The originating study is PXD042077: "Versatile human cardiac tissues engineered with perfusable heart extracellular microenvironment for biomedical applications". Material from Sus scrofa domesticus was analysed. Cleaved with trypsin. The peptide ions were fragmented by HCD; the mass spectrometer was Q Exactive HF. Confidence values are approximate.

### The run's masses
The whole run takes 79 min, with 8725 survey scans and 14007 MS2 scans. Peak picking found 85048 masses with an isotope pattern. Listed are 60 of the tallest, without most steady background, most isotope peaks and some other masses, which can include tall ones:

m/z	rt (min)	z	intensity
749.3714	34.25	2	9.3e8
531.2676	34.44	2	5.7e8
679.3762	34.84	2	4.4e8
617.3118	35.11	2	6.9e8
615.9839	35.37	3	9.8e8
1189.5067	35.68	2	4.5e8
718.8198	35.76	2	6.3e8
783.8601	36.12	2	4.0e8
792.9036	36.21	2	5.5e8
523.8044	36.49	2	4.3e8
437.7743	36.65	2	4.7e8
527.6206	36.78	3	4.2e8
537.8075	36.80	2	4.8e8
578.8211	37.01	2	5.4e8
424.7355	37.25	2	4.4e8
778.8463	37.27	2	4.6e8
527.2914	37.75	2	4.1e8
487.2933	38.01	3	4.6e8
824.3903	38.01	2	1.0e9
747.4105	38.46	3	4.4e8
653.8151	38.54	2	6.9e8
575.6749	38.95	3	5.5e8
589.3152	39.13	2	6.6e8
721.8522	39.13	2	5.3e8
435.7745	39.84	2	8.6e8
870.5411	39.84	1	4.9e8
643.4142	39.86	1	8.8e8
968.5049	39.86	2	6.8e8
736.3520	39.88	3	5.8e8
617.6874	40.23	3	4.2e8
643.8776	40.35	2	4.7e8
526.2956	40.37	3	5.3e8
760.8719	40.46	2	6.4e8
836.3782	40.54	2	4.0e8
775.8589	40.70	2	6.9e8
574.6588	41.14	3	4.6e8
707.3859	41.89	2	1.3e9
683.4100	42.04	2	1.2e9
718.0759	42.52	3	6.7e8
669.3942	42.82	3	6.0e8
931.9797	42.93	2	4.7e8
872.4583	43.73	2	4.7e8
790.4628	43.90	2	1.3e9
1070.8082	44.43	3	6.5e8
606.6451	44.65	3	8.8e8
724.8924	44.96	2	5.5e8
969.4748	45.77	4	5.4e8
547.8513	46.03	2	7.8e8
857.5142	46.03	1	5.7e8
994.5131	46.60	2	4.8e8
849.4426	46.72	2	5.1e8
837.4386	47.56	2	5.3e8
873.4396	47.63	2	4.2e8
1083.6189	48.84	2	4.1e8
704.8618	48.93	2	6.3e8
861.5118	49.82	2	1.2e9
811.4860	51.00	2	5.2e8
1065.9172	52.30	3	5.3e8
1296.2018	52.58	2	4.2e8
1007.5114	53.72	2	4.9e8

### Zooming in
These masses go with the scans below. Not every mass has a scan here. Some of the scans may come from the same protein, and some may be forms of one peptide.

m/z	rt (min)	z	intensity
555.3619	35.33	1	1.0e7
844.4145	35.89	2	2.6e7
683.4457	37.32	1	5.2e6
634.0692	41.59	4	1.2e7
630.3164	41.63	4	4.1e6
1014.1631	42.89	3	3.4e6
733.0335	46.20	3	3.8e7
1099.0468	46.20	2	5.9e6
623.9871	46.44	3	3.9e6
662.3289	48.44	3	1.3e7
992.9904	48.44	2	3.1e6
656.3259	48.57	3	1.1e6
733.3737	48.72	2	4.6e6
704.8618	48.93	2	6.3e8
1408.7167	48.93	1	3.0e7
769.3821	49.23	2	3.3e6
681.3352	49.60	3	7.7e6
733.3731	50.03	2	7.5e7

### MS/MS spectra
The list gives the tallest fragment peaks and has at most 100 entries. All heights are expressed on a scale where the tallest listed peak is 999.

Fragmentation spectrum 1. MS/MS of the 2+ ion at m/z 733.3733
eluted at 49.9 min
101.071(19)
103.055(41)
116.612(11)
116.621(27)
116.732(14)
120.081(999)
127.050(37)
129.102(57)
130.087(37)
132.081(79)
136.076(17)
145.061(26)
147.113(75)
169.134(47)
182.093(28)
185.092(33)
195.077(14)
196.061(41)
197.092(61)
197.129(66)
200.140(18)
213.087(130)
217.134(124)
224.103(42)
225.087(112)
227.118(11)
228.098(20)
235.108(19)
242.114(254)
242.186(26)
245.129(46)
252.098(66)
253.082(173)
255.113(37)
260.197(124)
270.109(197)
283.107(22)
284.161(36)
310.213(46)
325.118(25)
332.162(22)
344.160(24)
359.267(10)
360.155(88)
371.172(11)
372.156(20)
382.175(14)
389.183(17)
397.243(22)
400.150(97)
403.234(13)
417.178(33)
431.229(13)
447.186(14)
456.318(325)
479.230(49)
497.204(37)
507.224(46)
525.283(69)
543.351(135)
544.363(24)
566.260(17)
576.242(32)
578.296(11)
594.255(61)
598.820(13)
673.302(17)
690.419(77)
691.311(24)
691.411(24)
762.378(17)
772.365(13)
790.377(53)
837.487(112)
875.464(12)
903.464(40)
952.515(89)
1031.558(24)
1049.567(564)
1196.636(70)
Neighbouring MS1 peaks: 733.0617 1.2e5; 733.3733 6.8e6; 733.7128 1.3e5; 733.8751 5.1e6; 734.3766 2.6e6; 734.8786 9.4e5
Ranked matches: {"[Carbamidomethyl]-DPFPDFFSPVLK": 0.50, "D[Carbamidomethyl]PFPDFFSPVLK": 0.10, "anything else": 0.40}
Assigned peaks (best match): 120.081 imm F; 129.102 y1-H2O; 130.087 y1-NH3; 145.061 a1; 147.113 y1; 169.134 int PV-CO; 185.092 int SP; 197.129 int PV; 213.087 int PD; 217.134 int PF-CO; 235.108 int FS; 242.114 a2; 242.186 y2-H2O; 245.129 int PF; 252.098 b2-H2O; 260.197 y2; 270.109 b2; 284.161 int SPV; 310.213 int PVL; 332.162 int FSP; 359.267 y3; 360.155 int FPD; 382.175 int FFS; 389.183 a3; 397.243 int SPVL; 417.178 b3; 431.229 int FSPV; 456.318 y4; 479.230 int FFSP; 497.204 int DFFS; 507.224 int FPDF; 525.283 y9(2+); 543.351 y5; 594.255 int PDFFS; 598.820 y10(2+); 690.419 y6; 691.311 int PDFFSP; 837.487 y7; 952.515 y8; 1031.558 y9-H2O; 1049.567 y9; 1196.636 y10

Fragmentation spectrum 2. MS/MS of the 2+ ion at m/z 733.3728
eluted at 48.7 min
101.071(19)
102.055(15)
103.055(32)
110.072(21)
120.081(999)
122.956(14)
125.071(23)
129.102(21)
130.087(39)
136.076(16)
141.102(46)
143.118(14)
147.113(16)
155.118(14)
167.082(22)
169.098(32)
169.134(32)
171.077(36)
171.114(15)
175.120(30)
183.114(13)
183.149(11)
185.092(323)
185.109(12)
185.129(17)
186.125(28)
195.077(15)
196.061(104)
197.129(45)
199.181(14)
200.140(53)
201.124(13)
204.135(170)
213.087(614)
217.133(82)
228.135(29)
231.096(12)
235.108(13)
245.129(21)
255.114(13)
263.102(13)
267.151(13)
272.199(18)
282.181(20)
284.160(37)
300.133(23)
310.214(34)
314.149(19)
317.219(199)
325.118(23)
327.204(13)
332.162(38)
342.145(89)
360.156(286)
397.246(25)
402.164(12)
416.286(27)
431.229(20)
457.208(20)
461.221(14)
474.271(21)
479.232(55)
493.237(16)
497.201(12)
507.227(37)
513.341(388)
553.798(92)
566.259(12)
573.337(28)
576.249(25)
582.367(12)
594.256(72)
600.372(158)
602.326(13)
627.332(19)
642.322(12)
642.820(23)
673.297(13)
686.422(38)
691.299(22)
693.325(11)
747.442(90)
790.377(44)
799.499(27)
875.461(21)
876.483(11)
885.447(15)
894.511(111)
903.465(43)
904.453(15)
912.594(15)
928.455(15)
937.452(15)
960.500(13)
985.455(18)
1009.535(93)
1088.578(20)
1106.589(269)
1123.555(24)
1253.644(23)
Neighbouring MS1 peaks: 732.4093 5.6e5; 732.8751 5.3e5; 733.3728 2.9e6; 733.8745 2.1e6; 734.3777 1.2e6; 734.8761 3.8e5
Ranked matches: no reliable match

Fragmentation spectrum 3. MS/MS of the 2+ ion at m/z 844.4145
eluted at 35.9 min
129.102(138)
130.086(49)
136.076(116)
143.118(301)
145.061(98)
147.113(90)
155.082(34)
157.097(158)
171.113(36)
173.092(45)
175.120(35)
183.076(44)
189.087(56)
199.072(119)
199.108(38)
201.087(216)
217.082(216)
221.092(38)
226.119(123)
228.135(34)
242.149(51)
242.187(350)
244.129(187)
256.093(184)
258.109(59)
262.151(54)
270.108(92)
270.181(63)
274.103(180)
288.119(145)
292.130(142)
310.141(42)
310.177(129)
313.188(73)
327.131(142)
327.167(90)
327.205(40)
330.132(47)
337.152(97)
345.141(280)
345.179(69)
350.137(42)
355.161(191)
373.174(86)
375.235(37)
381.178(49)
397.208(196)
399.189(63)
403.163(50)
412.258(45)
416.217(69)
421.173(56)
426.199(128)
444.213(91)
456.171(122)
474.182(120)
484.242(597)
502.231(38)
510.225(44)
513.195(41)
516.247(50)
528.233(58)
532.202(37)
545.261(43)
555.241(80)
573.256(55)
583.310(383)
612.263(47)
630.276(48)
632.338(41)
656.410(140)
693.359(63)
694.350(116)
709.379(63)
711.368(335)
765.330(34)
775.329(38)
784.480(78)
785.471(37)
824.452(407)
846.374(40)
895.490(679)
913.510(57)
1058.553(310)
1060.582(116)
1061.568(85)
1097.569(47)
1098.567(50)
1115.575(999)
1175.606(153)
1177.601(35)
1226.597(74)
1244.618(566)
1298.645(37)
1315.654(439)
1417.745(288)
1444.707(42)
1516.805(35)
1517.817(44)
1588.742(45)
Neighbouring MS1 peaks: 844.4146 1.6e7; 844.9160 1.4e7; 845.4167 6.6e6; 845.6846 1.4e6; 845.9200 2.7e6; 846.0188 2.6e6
Ranked matches: {"VGSEAEGYALQVSSYK": 0.99}
Assigned peaks: 129.102 a2; 130.086 y1-NH3; 136.076 imm Y; 145.061 int GS; 147.113 y1; 157.097 b2; 173.092 int EA-CO; 183.076 int EA-H2O; 189.087 int SE-CO; 199.072 int SE-H2O; 201.087 int EA; 217.082 int SE; 221.092 int GY; 226.119 b3-H2O; 228.135 int QV; 242.149 int LQ; 244.129 b3; 256.093 int GSE-H2O; 258.109 int AEG; 270.108 int SEA-H2O; 274.103 int GSE; 288.119 int SEA; 292.130 int GYA; 310.177 y2; 313.188 int ALQ; 330.132 int EAE; 345.141 int GSEA; 345.179 a4; 350.137 int EGY; 355.161 b4-H2O; 373.174 b4; 397.208 y3; 412.258 int ALQV; 416.217 a5; 421.173 int AEGY; 426.199 b5-H2O; 444.213 b5; 484.242 y4; 545.261 a6; 555.241 b6-H2O; 573.256 b6; 583.310 y5; 612.263 b7-H2O; 630.276 b7; 693.359 y6-H2O; 711.368 y6; 775.329 b8-H2O; 824.452 y7; 895.490 y8; 1058.553 y9; 1097.569 y10-H2O; 1098.567 y10-H2O+i; 1115.575 y10; 1226.597 y11-H2O; 1244.618 y11; 1315.654 y12; 1444.707 y13; 1588.742 y15

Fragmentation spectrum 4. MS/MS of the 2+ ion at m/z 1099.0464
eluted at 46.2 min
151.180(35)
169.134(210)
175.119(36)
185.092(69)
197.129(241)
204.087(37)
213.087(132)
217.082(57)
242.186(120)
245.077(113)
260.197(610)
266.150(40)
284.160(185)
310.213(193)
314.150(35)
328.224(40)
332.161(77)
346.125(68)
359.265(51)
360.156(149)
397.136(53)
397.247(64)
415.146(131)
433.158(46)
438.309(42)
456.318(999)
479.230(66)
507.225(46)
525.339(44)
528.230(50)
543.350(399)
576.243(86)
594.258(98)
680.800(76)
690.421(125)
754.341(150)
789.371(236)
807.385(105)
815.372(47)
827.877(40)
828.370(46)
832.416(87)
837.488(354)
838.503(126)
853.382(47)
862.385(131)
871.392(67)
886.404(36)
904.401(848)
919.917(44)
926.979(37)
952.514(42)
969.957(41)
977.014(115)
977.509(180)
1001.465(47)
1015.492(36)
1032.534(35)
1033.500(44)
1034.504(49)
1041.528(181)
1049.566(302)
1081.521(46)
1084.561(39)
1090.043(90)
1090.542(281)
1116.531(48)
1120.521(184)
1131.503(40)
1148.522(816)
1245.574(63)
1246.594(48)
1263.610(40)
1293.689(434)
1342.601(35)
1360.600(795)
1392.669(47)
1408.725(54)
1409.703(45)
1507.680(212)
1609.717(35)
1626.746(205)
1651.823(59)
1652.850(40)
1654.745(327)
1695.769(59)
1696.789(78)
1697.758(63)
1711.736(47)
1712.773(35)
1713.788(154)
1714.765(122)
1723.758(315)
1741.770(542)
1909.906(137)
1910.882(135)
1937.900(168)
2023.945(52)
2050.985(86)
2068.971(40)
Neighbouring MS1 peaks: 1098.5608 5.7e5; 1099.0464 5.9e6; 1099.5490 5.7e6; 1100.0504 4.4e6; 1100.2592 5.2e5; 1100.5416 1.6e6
Ranked matches: {"DETSLSRDPFPDFFSPVLK": 0.99}
Assigned peaks: 169.134 int PV-CO; 185.092 int SP; 197.129 int PV; 213.087 int DP; 217.082 a2; 242.186 y2-H2O; 245.077 b2; 260.197 y2; 266.150 int SPV-H2O; 284.160 int SPV; 310.213 int PVL; 314.150 int FSP-H2O; 332.161 int FSP; 346.125 b3; 359.265 y3; 360.156 int DPF; 397.247 int SPVL; 415.146 b4-H2O; 433.158 b4; 438.309 y4-H2O; 456.318 y4; 479.230 int FFSP; 507.225 int FPDF; 525.339 y5-H2O; 528.230 b5-H2O; 543.350 y5; 594.258 int PDFFS; 680.800 b12(2+); 690.421 y6; 754.341 b13(2+); 789.371 b7; 827.877 b14(2+); 837.488 y7; 862.385 b15-H2O(2+); 871.392 b15(2+); 904.401 b8; 919.917 b16(2+); 952.514 y8; 977.014 y17(2+); 977.509 y17(2+)+i; 1001.465 b9; 1032.534 y9-NH3; 1041.528 y18(2+); 1049.566 y9; 1090.043 p-H2O(2+); 1090.542 p-NH3(2+); 1120.521 a10; 1131.503 b10-NH3; 1148.522 b10; 1245.574 b11; 1293.689 y11; 1342.601 b12-H2O; 1360.600 b12; 1408.725 y12; 1507.680 b13; 1626.746 a14; 1654.745 b14; 1713.788 a15; 1723.758 b15-H2O; 1741.770 b15; 1909.906 a17; 1937.900 b17; 2050.985 b18

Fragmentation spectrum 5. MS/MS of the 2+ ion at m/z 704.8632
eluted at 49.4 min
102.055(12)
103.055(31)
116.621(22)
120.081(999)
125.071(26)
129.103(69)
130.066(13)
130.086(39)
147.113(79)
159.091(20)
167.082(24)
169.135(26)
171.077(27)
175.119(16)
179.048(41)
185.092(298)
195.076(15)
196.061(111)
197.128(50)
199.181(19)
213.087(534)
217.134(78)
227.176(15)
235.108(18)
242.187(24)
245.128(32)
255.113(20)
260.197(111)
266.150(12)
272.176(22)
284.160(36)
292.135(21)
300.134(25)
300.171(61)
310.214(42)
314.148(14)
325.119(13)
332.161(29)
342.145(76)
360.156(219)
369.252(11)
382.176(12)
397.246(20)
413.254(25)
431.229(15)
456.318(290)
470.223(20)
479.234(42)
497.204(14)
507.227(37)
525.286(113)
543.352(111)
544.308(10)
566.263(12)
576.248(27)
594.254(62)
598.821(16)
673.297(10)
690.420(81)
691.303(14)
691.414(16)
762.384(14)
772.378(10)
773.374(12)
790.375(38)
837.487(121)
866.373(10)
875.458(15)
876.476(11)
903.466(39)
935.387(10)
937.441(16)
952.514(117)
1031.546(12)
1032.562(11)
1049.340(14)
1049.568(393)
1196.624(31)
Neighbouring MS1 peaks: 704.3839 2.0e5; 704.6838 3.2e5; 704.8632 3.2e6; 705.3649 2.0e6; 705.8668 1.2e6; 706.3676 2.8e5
Relative to scan 4, the neutral mass is about 788.37 Da lighter. The peaks in common include scan 4's y2, y4, y5, y6, y7, y8 and y9. Shifted by that mass: that scan's b10 to 360.156 (b3 here), b14 to 866.373 (b7 here).
Ranked matches: {"DPFPDFFSPVLK": 0.99}
Assigned peaks: 120.081 imm F; 129.103 y1-H2O; 130.086 y1-NH3; 147.113 y1; 169.135 int PV-CO; 185.092 a2; 195.076 b2-H2O; 197.128 int PV; 213.087 b2; 217.134 int PF-CO; 235.108 int FS; 242.187 y2-H2O; 245.128 int PF; 260.197 y2; 266.150 int SPV-H2O; 284.160 int SPV; 310.214 int PVL; 332.161 a3; 342.145 b3-H2O; 360.156 b3; 382.176 int FFS; 397.246 int SPVL; 431.229 int FSPV; 456.318 y4; 497.204 int DFFS; 507.227 int FPDF; 525.286 y9(2+); 543.352 y5; 594.254 int PDFFS; 598.821 y10(2+); 690.420 y6; 837.487 y7; 866.373 b7; 935.387 b8-H2O; 952.514 y8; 1049.568 y9

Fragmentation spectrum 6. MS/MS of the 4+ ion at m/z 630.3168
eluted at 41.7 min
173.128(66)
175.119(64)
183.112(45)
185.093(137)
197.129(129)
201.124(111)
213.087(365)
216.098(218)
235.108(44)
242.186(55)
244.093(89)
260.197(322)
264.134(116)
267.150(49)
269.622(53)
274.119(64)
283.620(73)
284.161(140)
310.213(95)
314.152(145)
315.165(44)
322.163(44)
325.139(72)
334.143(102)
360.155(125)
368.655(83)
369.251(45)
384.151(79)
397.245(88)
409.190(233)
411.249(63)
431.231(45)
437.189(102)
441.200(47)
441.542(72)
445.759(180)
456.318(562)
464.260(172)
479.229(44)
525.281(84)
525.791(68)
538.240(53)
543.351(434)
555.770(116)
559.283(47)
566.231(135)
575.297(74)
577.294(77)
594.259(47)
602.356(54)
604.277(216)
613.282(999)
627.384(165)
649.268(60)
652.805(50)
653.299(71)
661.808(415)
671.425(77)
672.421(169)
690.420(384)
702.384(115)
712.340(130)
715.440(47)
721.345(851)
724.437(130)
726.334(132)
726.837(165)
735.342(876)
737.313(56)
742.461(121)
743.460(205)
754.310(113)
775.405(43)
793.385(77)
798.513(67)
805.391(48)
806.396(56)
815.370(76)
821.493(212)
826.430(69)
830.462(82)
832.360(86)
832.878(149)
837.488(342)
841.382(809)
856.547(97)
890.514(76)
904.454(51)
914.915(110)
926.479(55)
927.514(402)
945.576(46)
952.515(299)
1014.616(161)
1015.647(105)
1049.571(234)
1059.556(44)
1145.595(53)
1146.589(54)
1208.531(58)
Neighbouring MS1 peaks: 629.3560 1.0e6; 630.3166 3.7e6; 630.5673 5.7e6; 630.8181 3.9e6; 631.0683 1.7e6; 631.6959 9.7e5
Compared with scan 4, this peptide measures about 321.16 Da heavier. The peaks in common include scan 4's y2, y4, y5, y6, y7, y8 and y9. Shifted by that mass, divided by the ion's charge: scan 4's b2 to 566.231 (b4 here), b4 to 754.310 (b6 here), b12(2+) to 841.382 (b14(2+) here), b13(2+) to 914.915 (b15(2+) here).
Ranked matches: {"[Formyl]-HRDETSLSRDPFPDFFSPVLK": 0.50, "anything else": 0.50}
Assigned peaks: 173.128 int SL-CO; 183.112 int SL-H2O; 185.093 int SP; 197.129 int PV; 201.124 int SL; 213.087 int DP; 235.108 int FS; 242.186 y2-H2O; 260.197 y2; 283.620 b4(2+); 284.161 int SPV; 310.213 int PVL; 322.163 b2; 325.139 b5-H2O(2+); 334.143 b5(2+); 360.155 int DPF; 368.655 b6-H2O(2+); 397.245 int SPVL; 409.190 b10(3+); 431.231 int FSPV; 437.189 b3; 441.542 b11(3+); 456.318 y4; 479.229 int FFSP; 538.240 a4; 543.351 y5; 555.770 b9(2+); 566.231 b4; 594.259 int PDFFS; 604.277 b10-H2O(2+); 613.282 b10(2+); 649.268 b5-H2O; 652.805 b11-H2O(2+); 653.299 b11-NH3(2+); 661.808 b11(2+); 690.420 y6; 726.334 b12-H2O(2+); 726.837 b12-H2O(2+)+i; 735.342 b12(2+); 754.310 b6; 826.430 y14(2+); 837.488 y7; 841.382 b14(2+); 914.915 b15(2+); 926.479 y16(2+); 952.515 y8; 1049.571 y9; 1208.531 b10-NH3

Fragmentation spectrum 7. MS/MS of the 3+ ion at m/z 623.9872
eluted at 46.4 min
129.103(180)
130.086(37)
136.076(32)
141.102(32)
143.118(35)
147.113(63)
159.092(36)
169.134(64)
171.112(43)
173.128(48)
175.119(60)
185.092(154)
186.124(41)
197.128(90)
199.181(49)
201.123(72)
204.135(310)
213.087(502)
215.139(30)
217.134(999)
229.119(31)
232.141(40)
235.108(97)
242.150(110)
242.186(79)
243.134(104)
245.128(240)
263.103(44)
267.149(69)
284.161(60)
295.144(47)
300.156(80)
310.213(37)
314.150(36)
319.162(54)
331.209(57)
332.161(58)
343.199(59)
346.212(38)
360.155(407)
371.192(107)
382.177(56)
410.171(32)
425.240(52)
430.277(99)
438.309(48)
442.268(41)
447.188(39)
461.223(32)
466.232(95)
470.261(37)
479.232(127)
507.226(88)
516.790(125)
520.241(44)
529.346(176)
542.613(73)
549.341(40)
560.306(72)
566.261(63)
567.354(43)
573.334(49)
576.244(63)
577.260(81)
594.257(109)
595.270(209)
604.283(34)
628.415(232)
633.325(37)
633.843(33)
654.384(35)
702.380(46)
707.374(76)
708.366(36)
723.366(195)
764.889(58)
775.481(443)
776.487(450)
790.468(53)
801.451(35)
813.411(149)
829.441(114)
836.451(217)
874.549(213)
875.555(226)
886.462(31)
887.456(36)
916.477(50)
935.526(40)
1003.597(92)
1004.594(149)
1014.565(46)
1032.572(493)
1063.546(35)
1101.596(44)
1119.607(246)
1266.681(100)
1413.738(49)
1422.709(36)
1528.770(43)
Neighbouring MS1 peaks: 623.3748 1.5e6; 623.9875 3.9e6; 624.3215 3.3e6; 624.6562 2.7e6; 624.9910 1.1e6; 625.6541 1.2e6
Ranked matches: {"PFPDFFSPVLKEFDGK": 0.98}
Assigned peaks: 129.103 y1-H2O; 130.086 y1-NH3; 147.113 y1; 186.124 y2-H2O; 204.135 y2; 217.134 a2; 245.128 b2; 284.161 int SPV; 310.213 int PVL; 314.150 int FSP-H2O; 319.162 y3; 332.161 int FSP; 360.155 int FPD; 382.177 int FFS; 410.171 int DFF; 438.309 int PVLK; 466.232 y4; 479.232 int FFSP; 507.226 int FPDF; 516.790 y9(2+); 520.241 int KEFD; 542.613 y14(3+); 560.306 y10(2+); 567.354 int PVLKE; 577.260 y5-H2O; 594.257 int PDFFS; 595.270 y5; 604.283 b5; 633.843 y11(2+); 707.374 y12(2+); 723.366 y6; 764.889 y13(2+); 813.411 y14(2+); 836.451 y7; 935.526 y8; 1014.565 y9-H2O; 1032.572 y9; 1101.596 y10-H2O; 1119.607 y10; 1266.681 y11; 1413.738 y12; 1528.770 y13

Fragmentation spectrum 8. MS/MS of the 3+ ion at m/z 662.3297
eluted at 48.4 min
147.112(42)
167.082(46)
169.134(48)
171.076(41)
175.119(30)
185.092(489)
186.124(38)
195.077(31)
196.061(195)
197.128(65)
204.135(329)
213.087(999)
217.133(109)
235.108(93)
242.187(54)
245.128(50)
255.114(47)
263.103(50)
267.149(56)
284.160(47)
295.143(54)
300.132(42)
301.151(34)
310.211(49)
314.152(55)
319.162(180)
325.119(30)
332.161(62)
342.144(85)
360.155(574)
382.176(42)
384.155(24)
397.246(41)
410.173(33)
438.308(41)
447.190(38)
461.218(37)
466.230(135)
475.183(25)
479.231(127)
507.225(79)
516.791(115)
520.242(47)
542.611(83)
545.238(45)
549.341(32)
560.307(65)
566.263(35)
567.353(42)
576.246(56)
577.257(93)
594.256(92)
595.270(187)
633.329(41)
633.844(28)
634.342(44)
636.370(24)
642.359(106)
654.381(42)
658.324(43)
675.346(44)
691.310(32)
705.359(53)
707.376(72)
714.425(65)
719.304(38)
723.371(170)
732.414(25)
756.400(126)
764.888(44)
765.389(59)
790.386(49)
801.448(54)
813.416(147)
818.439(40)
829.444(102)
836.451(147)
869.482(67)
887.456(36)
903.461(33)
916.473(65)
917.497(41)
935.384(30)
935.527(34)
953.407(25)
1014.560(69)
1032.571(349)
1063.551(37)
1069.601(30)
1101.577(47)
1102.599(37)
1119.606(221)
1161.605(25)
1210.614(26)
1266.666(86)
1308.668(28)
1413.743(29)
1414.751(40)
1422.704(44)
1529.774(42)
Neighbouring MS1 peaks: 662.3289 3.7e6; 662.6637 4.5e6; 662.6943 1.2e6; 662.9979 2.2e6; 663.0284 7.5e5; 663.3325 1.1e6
Relative to scan 7, the neutral mass is about 115.03 Da heavier. Shared peaks include that scan's y10(2+), y11, y11(2+), y12, y12(2+), y13(2+), y14(2+) and y14(3+). Moved by the same mass: that scan's b2 to 360.155 (b3 here), b5 to 719.304 (b6 here).
Ranked matches: {"DPFPDFFSPVLKEFDGK": 0.99}
Assigned peaks: 147.112 y1; 169.134 int PV-CO; 185.092 a2; 186.124 y2-H2O; 195.077 b2-H2O; 197.128 int PV; 204.135 y2; 213.087 b2; 217.133 int PF-CO; 235.108 int FS; 242.187 int LK; 245.128 int PF; 263.103 int DF; 267.149 int FF-CO; 284.160 int SPV; 295.143 int FF; 301.151 y3-H2O; 310.211 int PVL; 319.162 y3; 332.161 a3; 342.144 b3-H2O; 360.155 b3; 382.176 int FFS; 397.246 int SPVL; 410.173 int DFF; 438.308 int PVLK; 466.230 y4; 479.231 int FFSP; 507.225 int FPDF; 516.791 y9(2+); 520.242 int KEFD; 542.611 y14(3+); 560.307 y10(2+); 567.353 int PVLKE; 577.257 y5-H2O; 594.256 int PDFFS; 595.270 y5; 633.844 y11(2+); 634.342 y11(2+)+i; 691.310 a6; 705.359 y6-H2O; 707.376 y12(2+); 719.304 b6; 723.371 y6; 764.888 y13(2+); 765.389 y13(2+)+i; 813.416 y14(2+); 818.439 y7-H2O; 836.451 y7; 935.527 y8; 953.407 b8; 1014.560 y9-H2O; 1032.571 y9; 1119.606 y10; 1266.666 y11; 1413.743 y12; 1414.751 y12+i

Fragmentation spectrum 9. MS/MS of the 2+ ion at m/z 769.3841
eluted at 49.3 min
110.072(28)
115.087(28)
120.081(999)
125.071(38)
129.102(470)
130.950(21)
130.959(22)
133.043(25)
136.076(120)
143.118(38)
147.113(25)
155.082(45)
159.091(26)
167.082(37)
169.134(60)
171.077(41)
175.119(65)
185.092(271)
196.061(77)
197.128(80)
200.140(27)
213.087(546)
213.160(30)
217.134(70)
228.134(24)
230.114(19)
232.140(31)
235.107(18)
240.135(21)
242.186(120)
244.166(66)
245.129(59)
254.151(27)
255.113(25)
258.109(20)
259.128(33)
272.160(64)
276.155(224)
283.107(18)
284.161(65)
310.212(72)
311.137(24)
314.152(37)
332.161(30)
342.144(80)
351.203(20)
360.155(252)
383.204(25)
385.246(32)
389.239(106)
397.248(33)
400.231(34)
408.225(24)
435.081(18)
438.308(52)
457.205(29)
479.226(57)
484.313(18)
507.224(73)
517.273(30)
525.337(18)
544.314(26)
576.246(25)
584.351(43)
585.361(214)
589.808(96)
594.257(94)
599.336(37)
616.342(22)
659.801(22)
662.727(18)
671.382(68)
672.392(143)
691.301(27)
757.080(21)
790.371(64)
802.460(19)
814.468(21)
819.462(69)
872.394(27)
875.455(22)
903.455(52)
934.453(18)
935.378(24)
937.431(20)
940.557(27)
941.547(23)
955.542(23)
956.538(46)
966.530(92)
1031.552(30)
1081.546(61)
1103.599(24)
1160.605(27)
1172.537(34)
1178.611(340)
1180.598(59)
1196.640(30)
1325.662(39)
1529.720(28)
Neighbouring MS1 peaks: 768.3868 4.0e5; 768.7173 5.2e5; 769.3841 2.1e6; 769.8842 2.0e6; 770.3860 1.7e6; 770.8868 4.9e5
Compared with scan 5, the neutral mass is about 129.04 Da heavier. Shared peaks include scan 5's b2 and b3. Shifted by that mass: that scan's y1 to 276.155 (y2 here), y2 to 389.239 (y3 here), y4 to 585.361 (y5 here), y5 to 672.392 (y6 here), y6 to 819.462 (y7 here).
Ranked matches: {"DPFPDFFSPVLKE": 0.99}
Assigned peaks: 120.081 imm F; 169.134 int PV-CO; 185.092 a2; 197.128 int PV; 213.087 b2; 213.160 int VL; 217.134 int PF-CO; 235.107 int FS; 242.186 int LK; 245.129 int PF; 259.128 y2-NH3; 276.155 y2; 284.161 int SPV; 310.212 int PVL; 332.161 a3; 342.144 b3-H2O; 360.155 b3; 389.239 y3; 438.308 int PVLK; 457.205 b4; 479.226 int FFSP; 507.224 int FPDF; 585.361 y5; 589.808 y10(2+); 594.257 int PDFFS; 672.392 y6; 819.462 y7; 966.530 y8; 1160.605 y10-H2O; 1178.611 y10

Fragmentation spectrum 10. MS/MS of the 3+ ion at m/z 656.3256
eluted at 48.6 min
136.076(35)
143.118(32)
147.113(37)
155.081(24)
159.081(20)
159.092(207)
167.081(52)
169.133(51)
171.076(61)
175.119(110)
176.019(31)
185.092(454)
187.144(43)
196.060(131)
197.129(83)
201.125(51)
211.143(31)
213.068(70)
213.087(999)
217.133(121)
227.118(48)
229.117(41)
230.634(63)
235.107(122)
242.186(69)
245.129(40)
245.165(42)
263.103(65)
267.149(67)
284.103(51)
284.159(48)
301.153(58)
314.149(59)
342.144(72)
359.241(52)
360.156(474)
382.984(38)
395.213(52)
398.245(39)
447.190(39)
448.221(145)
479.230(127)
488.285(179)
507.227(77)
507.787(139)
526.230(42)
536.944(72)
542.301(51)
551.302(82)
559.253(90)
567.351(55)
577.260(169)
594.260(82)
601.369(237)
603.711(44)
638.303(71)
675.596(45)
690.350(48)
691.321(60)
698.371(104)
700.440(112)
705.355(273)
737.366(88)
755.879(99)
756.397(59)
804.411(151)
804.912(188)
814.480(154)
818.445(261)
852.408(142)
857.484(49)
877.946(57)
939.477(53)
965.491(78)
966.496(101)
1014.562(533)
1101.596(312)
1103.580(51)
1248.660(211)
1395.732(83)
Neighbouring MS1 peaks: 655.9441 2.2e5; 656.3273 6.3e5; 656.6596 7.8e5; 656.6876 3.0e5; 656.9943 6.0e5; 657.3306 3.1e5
Relative to scan 8, the neutral mass is about 18.01 Da lighter. Shared peaks include scan 8's b2, b3 and y1. Moved by the same mass: that scan's y3 to 301.153, y4 to 448.221, y5 to 577.260, y6 to 705.355, y7 to 818.445.
Ranked matches: {"DPFPDFFSPVLKEFD[Dehydrated]GK": 0.85, "anything else": 0.15}
Assigned peaks: 147.113 y1; 169.133 int PV-CO; 185.092 a2; 197.129 int PV; 213.087 b2; 217.133 int PF-CO; 235.107 int FS; 242.186 int LK; 245.129 int PF; 263.103 int DF; 284.159 int SPV; 301.153 y3; 342.144 b3-H2O; 360.156 b3; 448.221 y4; 479.230 int FFSP; 507.227 int FPDF; 507.787 y9(2+); 542.301 y10-H2O(2+); 551.302 y10(2+); 559.253 y5-H2O; 567.351 int PVLKE; 577.260 y5; 594.260 int PDFFS; 698.371 y12(2+); 705.355 y6; 755.879 y13(2+); 804.411 y14(2+); 804.912 y14(2+)+i; 818.445 y7; 877.946 y15(2+); 1014.562 y9; 1101.596 y10; 1248.660 y11; 1395.732 y12

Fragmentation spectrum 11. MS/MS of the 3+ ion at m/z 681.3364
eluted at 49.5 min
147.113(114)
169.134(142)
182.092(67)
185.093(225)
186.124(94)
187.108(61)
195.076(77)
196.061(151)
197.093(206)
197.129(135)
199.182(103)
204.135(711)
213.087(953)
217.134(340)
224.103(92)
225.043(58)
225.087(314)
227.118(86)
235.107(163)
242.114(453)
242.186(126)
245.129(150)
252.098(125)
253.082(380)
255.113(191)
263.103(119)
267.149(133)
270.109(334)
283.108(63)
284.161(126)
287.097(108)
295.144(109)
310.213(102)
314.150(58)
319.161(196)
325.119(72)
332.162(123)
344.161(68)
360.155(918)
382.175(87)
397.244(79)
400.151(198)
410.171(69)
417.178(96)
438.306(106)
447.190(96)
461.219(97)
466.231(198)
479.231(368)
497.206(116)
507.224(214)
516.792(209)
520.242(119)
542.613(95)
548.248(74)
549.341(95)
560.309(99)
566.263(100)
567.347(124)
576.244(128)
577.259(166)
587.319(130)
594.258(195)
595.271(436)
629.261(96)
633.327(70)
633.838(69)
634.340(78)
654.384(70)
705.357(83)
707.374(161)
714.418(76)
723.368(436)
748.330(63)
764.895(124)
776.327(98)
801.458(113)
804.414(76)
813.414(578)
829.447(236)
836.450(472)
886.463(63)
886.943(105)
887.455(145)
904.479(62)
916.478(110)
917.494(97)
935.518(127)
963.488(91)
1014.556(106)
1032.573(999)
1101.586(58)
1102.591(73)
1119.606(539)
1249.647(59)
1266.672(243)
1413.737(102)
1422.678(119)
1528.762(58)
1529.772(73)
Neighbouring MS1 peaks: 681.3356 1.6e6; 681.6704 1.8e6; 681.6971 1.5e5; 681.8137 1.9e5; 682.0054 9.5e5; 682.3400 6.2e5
Against scan 8, the neutral mass is about 57.02 Da heavier. Shared peaks include scan 8's y10(2+), y11, y11(2+), y12, y12(2+), y13(2+), y14(2+) and y14(3+). Moved by the same mass: scan 8's b2 to 270.109, b3 to 417.178, b6 to 776.327.
Ranked matches: {"[Carbamidomethyl]-DPFPDFFSPVLKEFDGK": 0.50, "D[Carbamidomethyl]PFPDFFSPVLKEFDGK": 0.05, "anything else": 0.45}
Assigned peaks (best match): 147.113 y1; 169.134 int PV-CO; 185.093 int SP; 186.124 y2-H2O; 187.108 y2-NH3; 197.129 int PV; 204.135 y2; 213.087 int PD; 217.134 int PF-CO; 235.107 int FS; 242.114 a2; 242.186 int LK; 245.129 int PF; 252.098 b2-H2O; 263.103 int DF; 267.149 int FF-CO; 270.109 b2; 284.161 int SPV; 295.144 int FF; 310.213 int PVL; 314.150 int FSP-H2O; 319.161 y3; 332.162 int FSP; 360.155 int FPD; 382.175 int FFS; 397.244 int SPVL; 410.171 int DFF; 417.178 b3; 438.306 int PVLK; 466.231 y4; 479.231 int FFSP; 497.206 int DFFS; 507.224 int FPDF; 516.792 y9(2+); 520.242 int KEFD; 542.613 y14(3+); 560.309 y10(2+); 567.347 int PVLKE; 577.259 y5-H2O; 594.258 int PDFFS; 595.271 y5; 629.261 b5; 633.838 y11(2+); 634.340 y11(2+)+i; 705.357 y6-H2O; 707.374 y12(2+); 714.418 int PVLKEF; 723.368 y6; 748.330 a6; 764.895 y13(2+); 776.327 b6; 804.414 y14-H2O(2+); 813.414 y14(2+); 836.450 y7; 886.943 y15(2+); 935.518 y8; 1014.556 y9-H2O; 1032.573 y9; 1101.586 y10-H2O; 1102.591 y10-NH3; 1119.606 y10; 1249.647 y11-NH3; 1266.672 y11; 1413.737 y12; 1528.762 y13; 1529.772 y13+i

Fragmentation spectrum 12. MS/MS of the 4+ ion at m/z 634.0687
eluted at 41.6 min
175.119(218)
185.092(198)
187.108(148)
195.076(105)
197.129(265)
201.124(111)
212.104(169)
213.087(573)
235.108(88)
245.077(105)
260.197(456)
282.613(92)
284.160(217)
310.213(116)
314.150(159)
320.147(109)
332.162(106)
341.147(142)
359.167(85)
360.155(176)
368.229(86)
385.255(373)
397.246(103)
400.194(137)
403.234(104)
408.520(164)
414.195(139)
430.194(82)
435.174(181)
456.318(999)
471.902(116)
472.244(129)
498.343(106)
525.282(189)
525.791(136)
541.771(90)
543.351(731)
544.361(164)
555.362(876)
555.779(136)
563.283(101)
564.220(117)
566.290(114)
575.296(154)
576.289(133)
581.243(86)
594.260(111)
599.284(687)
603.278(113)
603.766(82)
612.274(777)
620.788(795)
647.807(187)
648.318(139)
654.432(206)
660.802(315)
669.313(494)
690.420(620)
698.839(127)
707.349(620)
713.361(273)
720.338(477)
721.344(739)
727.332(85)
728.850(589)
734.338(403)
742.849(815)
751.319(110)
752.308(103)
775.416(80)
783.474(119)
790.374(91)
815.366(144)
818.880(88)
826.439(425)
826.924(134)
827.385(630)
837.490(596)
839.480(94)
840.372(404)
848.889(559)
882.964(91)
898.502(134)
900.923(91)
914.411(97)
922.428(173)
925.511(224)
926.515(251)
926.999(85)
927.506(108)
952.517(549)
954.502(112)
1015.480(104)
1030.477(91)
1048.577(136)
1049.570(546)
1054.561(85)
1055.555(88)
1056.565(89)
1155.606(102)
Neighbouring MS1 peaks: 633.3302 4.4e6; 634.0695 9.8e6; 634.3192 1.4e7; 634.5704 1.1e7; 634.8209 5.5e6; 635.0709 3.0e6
Compared with scan 4, the neutral mass is about 336.17 Da heavier. The peaks in common include scan 4's y2, y4, y5, y6, y7, y8 and y9. Moved by the same mass, divided by the ion's charge: that scan's b2 to 581.243 (b4 here), b12(2+) to 848.889 (b14(2+) here), b13(2+) to 922.428 (b15(2+) here).
Ranked matches: {"[Carbamyl]-HRDETSLSRDPFPDFFSPVLK": 0.70, "anything else": 0.30}
Assigned peaks: 185.092 int SP; 197.129 int PV; 201.124 int SL; 213.087 int DP; 235.108 int FS; 245.077 int DE; 260.197 y2; 282.613 b4-NH3(2+); 284.160 int SPV; 310.213 int PVL; 314.150 int FSP-H2O; 320.147 b2-NH3; 332.162 int FSP; 359.167 int SRD; 360.155 int DPF; 397.246 int SPVL; 414.195 b10(3+); 435.174 b3-NH3; 456.318 y4; 543.351 y5; 564.220 b4-NH3; 581.243 b4; 594.260 int PDFFS; 612.274 b10-NH3(2+); 620.788 b10(2+); 660.802 b11-NH3(2+); 669.313 b11(2+); 690.420 y6; 734.338 b12-NH3(2+); 742.849 b12(2+); 751.319 b6-H2O; 837.490 y7; 840.372 b14-NH3(2+); 848.889 b14(2+); 882.964 y15(2+); 922.428 b15(2+); 952.517 y8; 1030.477 b17-H2O(2+); 1049.570 y9

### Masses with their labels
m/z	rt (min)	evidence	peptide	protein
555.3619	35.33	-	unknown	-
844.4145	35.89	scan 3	VGSEAEGYALQVSSYK	Fibrinogen alpha chain (A0A8D1JIP8)
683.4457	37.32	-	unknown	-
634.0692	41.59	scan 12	[Carbamyl]-HRDETSLSRDPFPDFFSPVLK (uncertain)	Fibrinogen alpha chain (A0A8D1JIP8), if the peptide is right
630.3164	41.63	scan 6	[Formyl]-HRDETSLSRDPFPDFFSPVLK (uncertain)	Fibrinogen alpha chain (A0A8D1JIP8), if the peptide is right
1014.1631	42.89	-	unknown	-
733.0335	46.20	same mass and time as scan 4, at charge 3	DETSLSRDPFPDFFSPVLK	Fibrinogen alpha chain (A0A8D1JIP8)
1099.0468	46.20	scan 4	DETSLSRDPFPDFFSPVLK	Fibrinogen alpha chain (A0A8D1JIP8)
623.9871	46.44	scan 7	PFPDFFSPVLKEFDGK	Fibrinogen alpha chain (A0A8D1JIP8)
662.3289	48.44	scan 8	DPFPDFFSPVLKEFDGK	Fibrinogen alpha chain (A0A8D1JIP8)
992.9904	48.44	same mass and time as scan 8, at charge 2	DPFPDFFSPVLKEFDGK	Fibrinogen alpha chain (A0A8D1JIP8)
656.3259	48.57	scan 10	DPFPDFFSPVLKEFD[Dehydrated]GK	Fibrinogen alpha chain (A0A8D1JIP8)
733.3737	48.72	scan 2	unknown	-
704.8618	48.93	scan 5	DPFPDFFSPVLK	Fibrinogen alpha chain (A0A8D1JIP8)
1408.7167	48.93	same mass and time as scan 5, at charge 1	DPFPDFFSPVLK	Fibrinogen alpha chain (A0A8D1JIP8)
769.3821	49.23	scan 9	DPFPDFFSPVLKE	Fibrinogen alpha chain (A0A8D1JIP8)
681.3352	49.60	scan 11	[Carbamidomethyl]-DPFPDFFSPVLKEFDGK (uncertain)	Fibrinogen alpha chain (A0A8D1JIP8), if the peptide is right
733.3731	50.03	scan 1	[Carbamidomethyl]-DPFPDFFSPVLK (only a guess)	Fibrinogen alpha chain (A0A8D1JIP8), if the peptide is right

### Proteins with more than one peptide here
- Scans 3, 4, 5, 7, 8, 9 and 10: 6 peptides of Fibrinogen alpha chain (A0A8D1JIP8). These scans cover residues 582-605 and 801-816 of its 923 residues. Scans 1, 6, 11 and 12 may belong here too.